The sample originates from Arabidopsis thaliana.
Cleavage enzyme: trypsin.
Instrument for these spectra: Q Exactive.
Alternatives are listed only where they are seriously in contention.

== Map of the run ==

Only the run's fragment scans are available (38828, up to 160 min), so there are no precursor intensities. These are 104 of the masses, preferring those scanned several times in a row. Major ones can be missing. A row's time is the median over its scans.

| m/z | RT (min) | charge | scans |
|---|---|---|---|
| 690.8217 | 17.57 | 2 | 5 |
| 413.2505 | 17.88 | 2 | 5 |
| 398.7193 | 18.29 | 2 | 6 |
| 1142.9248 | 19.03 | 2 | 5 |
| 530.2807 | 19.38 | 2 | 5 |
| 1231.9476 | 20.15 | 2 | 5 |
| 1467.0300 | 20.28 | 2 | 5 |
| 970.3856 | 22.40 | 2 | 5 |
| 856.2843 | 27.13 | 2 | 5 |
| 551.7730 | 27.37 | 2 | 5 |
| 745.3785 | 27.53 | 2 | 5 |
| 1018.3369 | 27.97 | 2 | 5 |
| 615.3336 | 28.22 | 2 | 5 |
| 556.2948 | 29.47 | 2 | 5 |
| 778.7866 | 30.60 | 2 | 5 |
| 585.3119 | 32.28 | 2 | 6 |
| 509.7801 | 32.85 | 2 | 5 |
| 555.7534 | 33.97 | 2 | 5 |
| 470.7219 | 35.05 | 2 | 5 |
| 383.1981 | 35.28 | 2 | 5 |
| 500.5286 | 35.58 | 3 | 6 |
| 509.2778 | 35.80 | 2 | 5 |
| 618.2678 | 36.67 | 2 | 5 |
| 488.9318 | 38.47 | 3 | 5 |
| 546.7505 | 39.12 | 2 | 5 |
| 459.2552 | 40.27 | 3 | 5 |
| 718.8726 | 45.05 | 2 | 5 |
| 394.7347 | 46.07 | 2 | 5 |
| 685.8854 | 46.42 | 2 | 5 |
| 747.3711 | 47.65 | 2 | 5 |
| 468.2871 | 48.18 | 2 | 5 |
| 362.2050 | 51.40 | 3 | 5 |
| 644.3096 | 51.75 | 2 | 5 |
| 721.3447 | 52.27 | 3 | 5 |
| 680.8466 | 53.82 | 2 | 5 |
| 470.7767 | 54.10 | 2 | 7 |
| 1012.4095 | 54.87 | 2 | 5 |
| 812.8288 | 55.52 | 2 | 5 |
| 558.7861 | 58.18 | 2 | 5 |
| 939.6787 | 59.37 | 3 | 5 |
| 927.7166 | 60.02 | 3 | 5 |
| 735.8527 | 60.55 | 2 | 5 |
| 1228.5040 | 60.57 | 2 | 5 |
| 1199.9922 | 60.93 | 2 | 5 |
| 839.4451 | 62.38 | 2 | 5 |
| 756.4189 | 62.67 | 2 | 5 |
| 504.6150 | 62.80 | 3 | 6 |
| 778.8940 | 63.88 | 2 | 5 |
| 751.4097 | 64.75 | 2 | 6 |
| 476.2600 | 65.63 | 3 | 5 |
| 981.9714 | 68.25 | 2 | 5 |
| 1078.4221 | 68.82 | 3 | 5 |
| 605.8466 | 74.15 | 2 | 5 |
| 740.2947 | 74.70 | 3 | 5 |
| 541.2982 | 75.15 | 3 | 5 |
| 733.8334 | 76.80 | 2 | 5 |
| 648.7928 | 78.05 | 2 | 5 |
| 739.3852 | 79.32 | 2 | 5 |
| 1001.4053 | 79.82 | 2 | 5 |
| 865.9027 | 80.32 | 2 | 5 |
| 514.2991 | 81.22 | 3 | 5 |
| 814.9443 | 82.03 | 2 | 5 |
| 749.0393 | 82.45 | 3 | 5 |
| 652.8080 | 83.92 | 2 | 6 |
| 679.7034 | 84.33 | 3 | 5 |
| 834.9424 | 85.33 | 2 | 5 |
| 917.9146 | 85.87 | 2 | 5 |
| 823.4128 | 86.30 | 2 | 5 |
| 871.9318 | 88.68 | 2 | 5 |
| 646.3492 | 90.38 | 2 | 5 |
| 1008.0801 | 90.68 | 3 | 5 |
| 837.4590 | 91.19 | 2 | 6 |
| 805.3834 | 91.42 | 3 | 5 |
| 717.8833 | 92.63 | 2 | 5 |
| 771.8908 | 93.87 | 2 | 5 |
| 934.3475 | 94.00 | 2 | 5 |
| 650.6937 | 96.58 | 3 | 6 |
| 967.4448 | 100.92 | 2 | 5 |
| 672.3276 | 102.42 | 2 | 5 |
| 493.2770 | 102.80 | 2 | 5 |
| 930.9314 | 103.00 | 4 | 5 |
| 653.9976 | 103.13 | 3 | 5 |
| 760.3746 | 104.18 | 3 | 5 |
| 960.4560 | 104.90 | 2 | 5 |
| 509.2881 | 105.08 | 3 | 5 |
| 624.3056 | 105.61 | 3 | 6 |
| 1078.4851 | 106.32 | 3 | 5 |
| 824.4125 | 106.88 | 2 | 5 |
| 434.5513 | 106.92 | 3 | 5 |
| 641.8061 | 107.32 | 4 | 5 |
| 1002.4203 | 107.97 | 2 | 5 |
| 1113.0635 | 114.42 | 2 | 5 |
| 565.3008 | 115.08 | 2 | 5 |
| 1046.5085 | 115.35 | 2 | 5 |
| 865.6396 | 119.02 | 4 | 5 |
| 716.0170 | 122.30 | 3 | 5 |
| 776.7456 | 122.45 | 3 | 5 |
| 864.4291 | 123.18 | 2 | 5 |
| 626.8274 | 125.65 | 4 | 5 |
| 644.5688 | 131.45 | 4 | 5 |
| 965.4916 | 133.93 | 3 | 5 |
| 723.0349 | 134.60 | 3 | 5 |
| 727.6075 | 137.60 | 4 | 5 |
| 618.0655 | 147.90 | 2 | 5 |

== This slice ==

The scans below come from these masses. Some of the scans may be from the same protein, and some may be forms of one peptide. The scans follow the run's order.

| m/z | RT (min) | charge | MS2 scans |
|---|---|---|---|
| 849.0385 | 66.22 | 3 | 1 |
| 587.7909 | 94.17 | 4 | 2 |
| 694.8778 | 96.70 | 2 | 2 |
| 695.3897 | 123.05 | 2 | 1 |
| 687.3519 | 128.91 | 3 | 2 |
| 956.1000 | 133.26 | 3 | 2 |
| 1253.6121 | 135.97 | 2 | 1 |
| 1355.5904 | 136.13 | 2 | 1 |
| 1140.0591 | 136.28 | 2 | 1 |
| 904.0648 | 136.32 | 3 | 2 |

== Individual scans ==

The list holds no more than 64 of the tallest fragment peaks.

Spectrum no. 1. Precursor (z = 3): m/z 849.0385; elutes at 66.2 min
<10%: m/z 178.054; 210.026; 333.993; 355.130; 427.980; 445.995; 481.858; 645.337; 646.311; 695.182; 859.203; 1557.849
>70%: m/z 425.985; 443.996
Annotation: no ion series assigned
Best candidate: not identified

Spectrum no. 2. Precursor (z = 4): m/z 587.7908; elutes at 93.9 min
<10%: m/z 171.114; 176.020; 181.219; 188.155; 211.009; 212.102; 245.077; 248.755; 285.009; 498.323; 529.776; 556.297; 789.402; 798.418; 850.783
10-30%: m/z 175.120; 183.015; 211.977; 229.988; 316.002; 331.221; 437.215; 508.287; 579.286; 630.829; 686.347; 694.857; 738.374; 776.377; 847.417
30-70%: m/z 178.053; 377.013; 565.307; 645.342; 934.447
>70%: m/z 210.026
Annotation: 175.12: y1 +R | 331.22: y2 +R | 508.29: y9^2 | 565.31: y10^2 +N | 630.83: y11^2 +M | 694.86: y12^2 +Q | 738.37: y13^2 +S | 437.22: b7^2 | 798.42: y7-NH3 | 556.30: y10-H2O^2 | 686.35: y12-NH3^2
Best candidate: YKVHDETSQMNSINAAIDRR
ID confidence: good, 90%
Also possible: -
Protein: Protein SUPPRESSOR OF FRI 4 (SUF4, Q9C5G0)

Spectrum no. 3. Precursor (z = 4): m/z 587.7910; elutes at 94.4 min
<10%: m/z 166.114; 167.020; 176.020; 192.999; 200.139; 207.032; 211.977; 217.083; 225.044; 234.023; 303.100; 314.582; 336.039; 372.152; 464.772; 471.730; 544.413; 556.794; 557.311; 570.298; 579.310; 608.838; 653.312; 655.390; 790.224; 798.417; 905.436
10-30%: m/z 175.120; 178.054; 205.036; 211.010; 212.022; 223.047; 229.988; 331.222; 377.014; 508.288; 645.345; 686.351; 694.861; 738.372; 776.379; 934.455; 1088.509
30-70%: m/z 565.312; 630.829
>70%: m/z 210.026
The same precursor as scan 2 and at about the same time. Shared peaks include that scan's y1, y2, y9^2, y10^2, y11^2, y12^2 and y13^2.
Annotation: 175.12: y1 +R | 331.22: y2 +R | 166.11: y2^2 | 464.77: y8^2 | 508.29: y9^2 +S | 565.31: y10^2 +N | 630.83: y11^2 +M | 694.86: y12^2 +Q | 738.37: y13^2 +S | 653.31: y17^3 | 1088.51: b9 | 798.42: y7-NH3 | 556.79: y10-NH3^2 | 686.35: y12-NH3^2
Best candidate: YKVHDETSQMNSINAAIDRR
ID confidence: good, 90%
Also possible: -
Protein: Protein SUPPRESSOR OF FRI 4 (SUF4, Q9C5G0)

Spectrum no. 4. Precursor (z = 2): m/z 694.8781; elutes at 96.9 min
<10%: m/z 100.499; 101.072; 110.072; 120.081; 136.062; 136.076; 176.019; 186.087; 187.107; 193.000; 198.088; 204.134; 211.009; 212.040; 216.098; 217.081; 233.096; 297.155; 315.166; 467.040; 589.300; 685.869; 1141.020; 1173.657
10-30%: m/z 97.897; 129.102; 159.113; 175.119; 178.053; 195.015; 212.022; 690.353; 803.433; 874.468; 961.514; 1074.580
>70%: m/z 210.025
Annotation: 175.12: y1 +R | 589.30: y5 | 690.35: y6 +T | 803.43: y7 +I | 874.47: y8 +A | 961.51: y9 +S | 1074.58: y10 +L | 1173.66: y11 +V | 216.10: b2 +QS | 315.17: b3 +V | 198.09: b2-H2O | 297.16: b3-H2O | 101.07: a1 | 685.87: prec-H2O^2
Best candidate: QSVLSAITSAQQR
ID confidence: firm, 99%
Also possible: -
Protein: Eukaryotic peptide chain release factor subunit 1-2 (ERF1-2, Q9LPV8) (or a close relative)

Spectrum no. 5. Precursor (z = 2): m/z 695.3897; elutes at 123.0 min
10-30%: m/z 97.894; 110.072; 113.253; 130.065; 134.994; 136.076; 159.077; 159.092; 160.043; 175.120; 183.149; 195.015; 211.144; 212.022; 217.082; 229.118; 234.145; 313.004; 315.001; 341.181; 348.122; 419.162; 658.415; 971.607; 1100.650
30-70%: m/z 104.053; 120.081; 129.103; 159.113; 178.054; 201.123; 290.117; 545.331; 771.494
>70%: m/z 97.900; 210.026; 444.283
Annotation: 234.15: y2 +SK | 444.28: y4 +PI | 545.33: y5 +T | 658.42: y6 +I | 771.49: y7 +L | 971.61: y9 +SL | 1100.65: y10 +E | 159.08: b2 +TG | 290.12: b3 +M | 419.16: b4 +E | 129.10: y1-H2O | 348.12: int. MES | 104.05: M immonium
Best candidate: TGMESLLITPISK
ID confidence: firm, 99%
Also possible: -
Protein: Pre-mRNA-splicing factor ATP-dependent RNA helicase DEAH1 (ESP3, Q8VY00)

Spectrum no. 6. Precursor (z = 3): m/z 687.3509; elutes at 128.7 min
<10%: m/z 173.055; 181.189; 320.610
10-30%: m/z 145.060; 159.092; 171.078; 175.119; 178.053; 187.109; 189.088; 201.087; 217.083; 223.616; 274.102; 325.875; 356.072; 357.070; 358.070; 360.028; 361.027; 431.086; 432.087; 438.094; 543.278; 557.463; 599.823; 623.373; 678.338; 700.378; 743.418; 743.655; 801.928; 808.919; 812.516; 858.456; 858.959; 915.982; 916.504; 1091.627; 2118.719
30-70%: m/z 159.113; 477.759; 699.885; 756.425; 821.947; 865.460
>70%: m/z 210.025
Annotation: 175.12: y1 +R | 477.76: y8^2 | 543.28: y9^2 +M | 599.82: y10^2 +I | 699.89: y12^2 +SL | 756.43: y13^2 +I | 821.95: y14^2 +M | 865.46: y15^2 +S | 915.98: y16^2 +T | 173.06: b2 +GN[Deamidated] | 145.06: a2 | 274.10: int. N[Deamidated]GT
Best candidate: GN[Deamidated]GTSMISLIMPPRDQVSR
ID confidence: good, 85%
Also possible: another sequence or form - speculative, 15%
Protein: Eukaryotic peptide chain release factor subunit 1-2 (ERF1-2, Q9LPV8) (or a close relative)

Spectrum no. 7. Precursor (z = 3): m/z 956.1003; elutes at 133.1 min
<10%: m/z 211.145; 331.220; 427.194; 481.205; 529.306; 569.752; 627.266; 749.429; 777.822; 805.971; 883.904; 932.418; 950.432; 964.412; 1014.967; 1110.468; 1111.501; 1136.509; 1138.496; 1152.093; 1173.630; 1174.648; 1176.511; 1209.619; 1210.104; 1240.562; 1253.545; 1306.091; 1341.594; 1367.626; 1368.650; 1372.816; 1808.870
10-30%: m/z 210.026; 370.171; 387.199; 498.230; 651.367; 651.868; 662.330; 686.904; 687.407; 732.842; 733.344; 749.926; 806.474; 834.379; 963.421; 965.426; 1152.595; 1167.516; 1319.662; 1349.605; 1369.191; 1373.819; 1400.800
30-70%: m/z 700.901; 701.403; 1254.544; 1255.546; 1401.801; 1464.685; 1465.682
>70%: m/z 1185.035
Annotation: 331.22: y2 +RR | 1138.50: y9 | 569.75: y9^2 | 1253.55: y10 +D | 627.27: y10^2 | 777.82: y12^2 +WD | 883.90: y14^2 +LV | 965.43: y15^2 +Y | 1014.97: y16^2 +V | 1136.51: y18^2 +NE | 1185.04: y19^2 +P | 1306.09: y21^2 +NQ | 1349.61: y22^2 +S | 932.42: y23^3 +P | 370.17: b4 | 498.23: b5 +Q | 1176.51: y19-NH3^2 | 1240.56: y20-NH3^2 | 481.21: b5-NH3 | 950.43: prec-NH3^3 | 427.19: int. PSNQ
Best candidate: APSNQPNEVYLVWDDEAMSMEERR
ID confidence: firm, 99%
Also possible: -
Protein: Protein SUPPRESSOR OF FRI 4 (SUF4, Q9C5G0)

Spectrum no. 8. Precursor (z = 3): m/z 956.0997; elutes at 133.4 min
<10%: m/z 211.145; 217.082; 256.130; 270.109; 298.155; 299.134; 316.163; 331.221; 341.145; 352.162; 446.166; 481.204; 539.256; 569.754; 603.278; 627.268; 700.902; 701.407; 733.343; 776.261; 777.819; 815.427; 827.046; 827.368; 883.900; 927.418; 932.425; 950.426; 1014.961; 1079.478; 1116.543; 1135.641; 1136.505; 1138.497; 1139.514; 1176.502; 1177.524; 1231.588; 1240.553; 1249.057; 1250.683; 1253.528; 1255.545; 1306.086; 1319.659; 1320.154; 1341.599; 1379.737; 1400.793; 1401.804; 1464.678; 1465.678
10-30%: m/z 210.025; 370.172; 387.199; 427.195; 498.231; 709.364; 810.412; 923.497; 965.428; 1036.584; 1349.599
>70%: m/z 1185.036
Same precursor as scan 7 and at about the same time. Shared peaks include scan 7's y14^2, y15^2, y16^2, y18^2, y19^2, y21^2, y22^2 and y23^3.
Annotation: 331.22: y2 +RR | 1138.50: y9 | 569.75: y9^2 | 1253.53: y10 +D | 627.27: y10^2 | 777.82: y12^2 +WD | 883.90: y14^2 +LV | 965.43: y15^2 +Y | 1014.96: y16^2 +V | 1079.48: y17^2 +E | 1136.51: y18^2 +N | 1185.04: y19^2 +P | 1249.06: y20^2 +Q | 1306.09: y21^2 +N | 1349.60: y22^2 +S | 932.43: y23^3 +P | 256.13: b3 +APS | 370.17: b4 +N | 498.23: b5 +Q | 1176.50: y19-NH3^2 | 1240.55: y20-NH3^2 | 352.16: b4-H2O | 481.20: b5-NH3 | 950.43: prec-NH3^3 | 299.13: int. PSN | 341.15: int. PNE | 427.20: int. PSNQ | 603.28: int. PNEVY
Best candidate: APSNQPNEVYLVWDDEAMSMEERR
ID confidence: firm, 99%
Also possible: -
Protein: Protein SUPPRESSOR OF FRI 4 (SUF4, Q9C5G0)

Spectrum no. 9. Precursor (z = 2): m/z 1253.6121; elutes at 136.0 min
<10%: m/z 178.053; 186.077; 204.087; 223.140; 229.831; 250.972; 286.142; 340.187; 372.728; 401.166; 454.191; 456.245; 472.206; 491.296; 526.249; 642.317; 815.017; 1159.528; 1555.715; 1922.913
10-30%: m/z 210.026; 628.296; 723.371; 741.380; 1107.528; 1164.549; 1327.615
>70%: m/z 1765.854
Annotation: 1107.53: y10 | 1164.55: y11 +G | 1327.62: y12 +Y | 1555.72: y14 +EV | 1765.85: y16 +PI | 472.21: b5 | 642.32: b7 +IG | 741.38: b8 +V | 454.19: b5-H2O | 723.37: b8-H2O | 286.14: int. LGD | 340.19: int. PIE
Best candidate: ALGDDIGVPIEVYGPEATMTGIC[Carbamidomethyl]K
ID confidence: good, 90%
Also possible: -
Protein: ATP-citrate synthase alpha chain protein 1 (ACLA-1, Q9SGY2)

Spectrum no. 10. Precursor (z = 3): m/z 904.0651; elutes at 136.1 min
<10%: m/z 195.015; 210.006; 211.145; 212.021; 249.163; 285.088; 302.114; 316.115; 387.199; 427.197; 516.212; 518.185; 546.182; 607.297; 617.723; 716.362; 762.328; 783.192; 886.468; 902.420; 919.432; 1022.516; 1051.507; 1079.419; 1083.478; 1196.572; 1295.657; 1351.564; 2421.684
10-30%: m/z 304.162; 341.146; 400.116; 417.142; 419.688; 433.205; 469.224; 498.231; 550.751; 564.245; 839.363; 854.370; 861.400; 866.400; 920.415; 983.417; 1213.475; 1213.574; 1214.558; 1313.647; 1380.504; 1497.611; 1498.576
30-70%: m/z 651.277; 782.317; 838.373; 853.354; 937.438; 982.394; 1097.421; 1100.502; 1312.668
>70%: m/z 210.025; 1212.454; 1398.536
Against scan 8, this peptide measures about 156.10 Da lighter. The peaks in common include that scan's b5. Moved by the same mass: scan 8's y9 to 982.39 (y8 here), y10 to 1097.42 (y9 here).
Annotation: 304.16: y2 +ER | 433.21: y3 +E | 564.25: y4 +M | 651.28: y5 +S | 782.32: y6 +M | 853.35: y7 +A | 982.39: y8 +E | 1097.42: y9 +D | 1212.45: y10 +D | 1398.54: y11 +W | 1497.61: y12 +V | 498.23: b5 | 838.37: b8 +PNE | 937.44: b9 +V | 1100.50: b10 +Y | 1213.57: b11 +L | 1312.67: b12 +V | 1079.42: y9-H2O | 919.43: b9-H2O | 920.42: b9-NH3 | 1083.48: b10-NH3 | 1196.57: b11-NH3 | 302.11: int. WD | 316.12: int. DEA | 341.15: int. PNE | 417.14: int. WDD | 427.20: int. PSNQ | 516.21: int. VWDD | 546.18: int. WDDE | 716.36: int. PNEVYL
Best candidate: APSNQPNEVYLVWDDEAMSMEER
ID confidence: firm, 99%
Also possible: -
Protein: Protein SUPPRESSOR OF FRI 4 (SUF4, Q9C5G0)

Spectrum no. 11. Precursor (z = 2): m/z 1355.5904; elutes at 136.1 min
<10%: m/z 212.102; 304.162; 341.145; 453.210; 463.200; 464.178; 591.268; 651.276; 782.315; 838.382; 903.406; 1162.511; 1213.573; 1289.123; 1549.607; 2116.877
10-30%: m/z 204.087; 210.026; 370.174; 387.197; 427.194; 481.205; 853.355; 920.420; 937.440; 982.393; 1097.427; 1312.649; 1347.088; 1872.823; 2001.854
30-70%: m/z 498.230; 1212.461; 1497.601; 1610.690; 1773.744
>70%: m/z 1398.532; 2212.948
Same neutral mass as scan 10, in a different charge state and at about the same time. The peaks in common include that scan's y5, y6, y7, y8, y9, y10, y11 and y12.
Annotation: 304.16: y2 +ER | 651.28: y5 +SME | 782.32: y6 +M | 853.36: y7 +A | 982.39: y8 +E | 1097.43: y9 +D | 1212.46: y10 +D | 1398.53: y11 +W | 1497.60: y12 +V | 1610.69: y13 +L | 1773.74: y14 +Y | 1872.82: y15 +V | 2001.85: y16 +E | 2212.95: y18 +PN | 370.17: b4 | 498.23: b5 +Q | 838.38: b8 +PNE | 937.44: b9 +V | 1213.57: b11 +YL | 1312.65: b12 +V | 1162.51: y19-NH3^2 | 481.21: b5-NH3 | 920.42: b9-NH3 | 1347.09: prec-NH3^2 | 212.10: int. PN | 341.15: int. PNE | 427.19: int. PSNQ
Best candidate: APSNQPNEVYLVWDDEAMSMEER
ID confidence: firm, 99%
Also possible: -
Protein: Protein SUPPRESSOR OF FRI 4 (SUF4, Q9C5G0)

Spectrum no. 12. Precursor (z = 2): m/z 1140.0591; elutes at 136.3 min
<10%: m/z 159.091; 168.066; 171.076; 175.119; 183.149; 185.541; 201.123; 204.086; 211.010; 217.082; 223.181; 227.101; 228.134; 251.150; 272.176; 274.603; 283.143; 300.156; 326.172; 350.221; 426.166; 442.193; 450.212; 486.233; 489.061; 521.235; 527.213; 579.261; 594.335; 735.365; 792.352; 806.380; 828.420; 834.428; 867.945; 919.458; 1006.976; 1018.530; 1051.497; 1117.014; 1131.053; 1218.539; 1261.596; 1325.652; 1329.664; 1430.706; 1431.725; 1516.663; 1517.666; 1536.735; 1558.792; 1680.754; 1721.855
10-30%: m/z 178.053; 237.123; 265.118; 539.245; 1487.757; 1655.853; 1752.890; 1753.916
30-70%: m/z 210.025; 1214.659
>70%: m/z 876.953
Annotation: 175.12: y1 +R | 450.21: y4 +SMG | 579.26: y5 +E | 806.38: y7 +NL | 919.46: y8 +L | 1018.53: y9 +V | 1214.66: y11 +PV | 1329.66: y12 +D | 1430.71: y13 +T | 1487.76: y14 +G | 1558.79: y15 +A | 1655.85: y16 +P | 828.42: y16^2 | 1752.89: y17 +P | 876.95: y17^2 | 265.12: b2 +TY | 527.21: b4 +FD | 792.35: b7 +PPA | 1261.60: b12 | 735.37: y14-H2O^2 | 867.95: y17-H2O^2 | 237.12: a2 | 1131.05: prec-H2O^2 | 217.08: int. TD | 228.13: int. LN | 426.17: int. YFD | 442.19: int. PAGTD | 539.25: int. PPAGTD
Best candidate: TYFDPPAGTDPVVLNLESMGR
ID confidence: firm, 99%
Also possible: -
Protein: Beta-galactosidase 9 (BGAL9, Q9SCV3)

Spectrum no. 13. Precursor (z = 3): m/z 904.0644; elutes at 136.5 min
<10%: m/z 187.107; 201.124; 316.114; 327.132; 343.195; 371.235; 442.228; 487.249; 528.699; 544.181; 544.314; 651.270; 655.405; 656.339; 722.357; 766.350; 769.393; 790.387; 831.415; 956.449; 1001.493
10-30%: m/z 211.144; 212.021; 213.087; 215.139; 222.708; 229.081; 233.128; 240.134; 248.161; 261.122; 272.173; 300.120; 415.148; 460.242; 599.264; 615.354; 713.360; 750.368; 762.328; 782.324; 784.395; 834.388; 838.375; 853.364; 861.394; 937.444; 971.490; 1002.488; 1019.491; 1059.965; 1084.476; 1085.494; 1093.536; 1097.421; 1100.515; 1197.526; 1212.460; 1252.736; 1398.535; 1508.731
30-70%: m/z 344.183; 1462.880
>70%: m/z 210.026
The same precursor as scan 10 and at about the same time. The peaks in common include that scan's b9, b10, y5, y6, y7, y9, y10 and y11.
Annotation: 651.27: y5 | 782.32: y6 +M | 853.36: y7 +A | 1097.42: y9 +DE | 1212.46: y10 +D | 1398.54: y11 +W | 838.38: b8 | 937.44: b9 +V | 1100.52: b10 +Y
Best candidate: APSNQPNEVYLVWDDEAMSMEER
ID confidence: good, 90%
Also possible: -
Protein: Protein SUPPRESSOR OF FRI 4 (SUF4, Q9C5G0)

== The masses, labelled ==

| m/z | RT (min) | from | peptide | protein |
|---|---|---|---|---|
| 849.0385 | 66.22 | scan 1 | no label | - |
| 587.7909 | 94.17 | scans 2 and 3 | YKVHDETSQMNSINAAIDRR | SUF4 |
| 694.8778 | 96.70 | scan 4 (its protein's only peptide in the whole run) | QSVLSAITSAQQR | ERF1-2 (or a close relative) (rests on one peptide) |
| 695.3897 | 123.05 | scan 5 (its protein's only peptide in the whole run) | TGMESLLITPISK | ESP3 (rests on one peptide) |
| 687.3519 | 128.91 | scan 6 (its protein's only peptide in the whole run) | GN[Deamidated]GTSMISLIMPPRDQVSR | ERF1-2 (or a close relative) (rests on one peptide) |
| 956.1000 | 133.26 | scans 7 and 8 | APSNQPNEVYLVWDDEAMSMEERR | SUF4 |
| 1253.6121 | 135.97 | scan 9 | ALGDDIGVPIEVYGPEATMTGIC[Carbamidomethyl]K | ACLA-1 |
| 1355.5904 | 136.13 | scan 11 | APSNQPNEVYLVWDDEAMSMEER | SUF4 |
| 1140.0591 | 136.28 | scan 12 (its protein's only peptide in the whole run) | TYFDPPAGTDPVVLNLESMGR | BGAL9 (rests on one peptide) |
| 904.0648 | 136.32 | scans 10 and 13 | APSNQPNEVYLVWDDEAMSMEER | SUF4 |

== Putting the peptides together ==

- Scans 2, 3, 7, 8, 10, 11 and 13: 3 peptides of Protein SUPPRESSOR OF FRI 4 (SUF4, Q9C5G0). These scans cover residues 307-330 and 336-355 of its 367 residues.
- Scans 4 and 6: 2 peptides of Eukaryotic peptide chain release factor subunit 1-2 (ERF1-2, Q9LPV8). These scans cover residues 26-44 and 66-78 of its 434 residues. Each could also come from a close relative.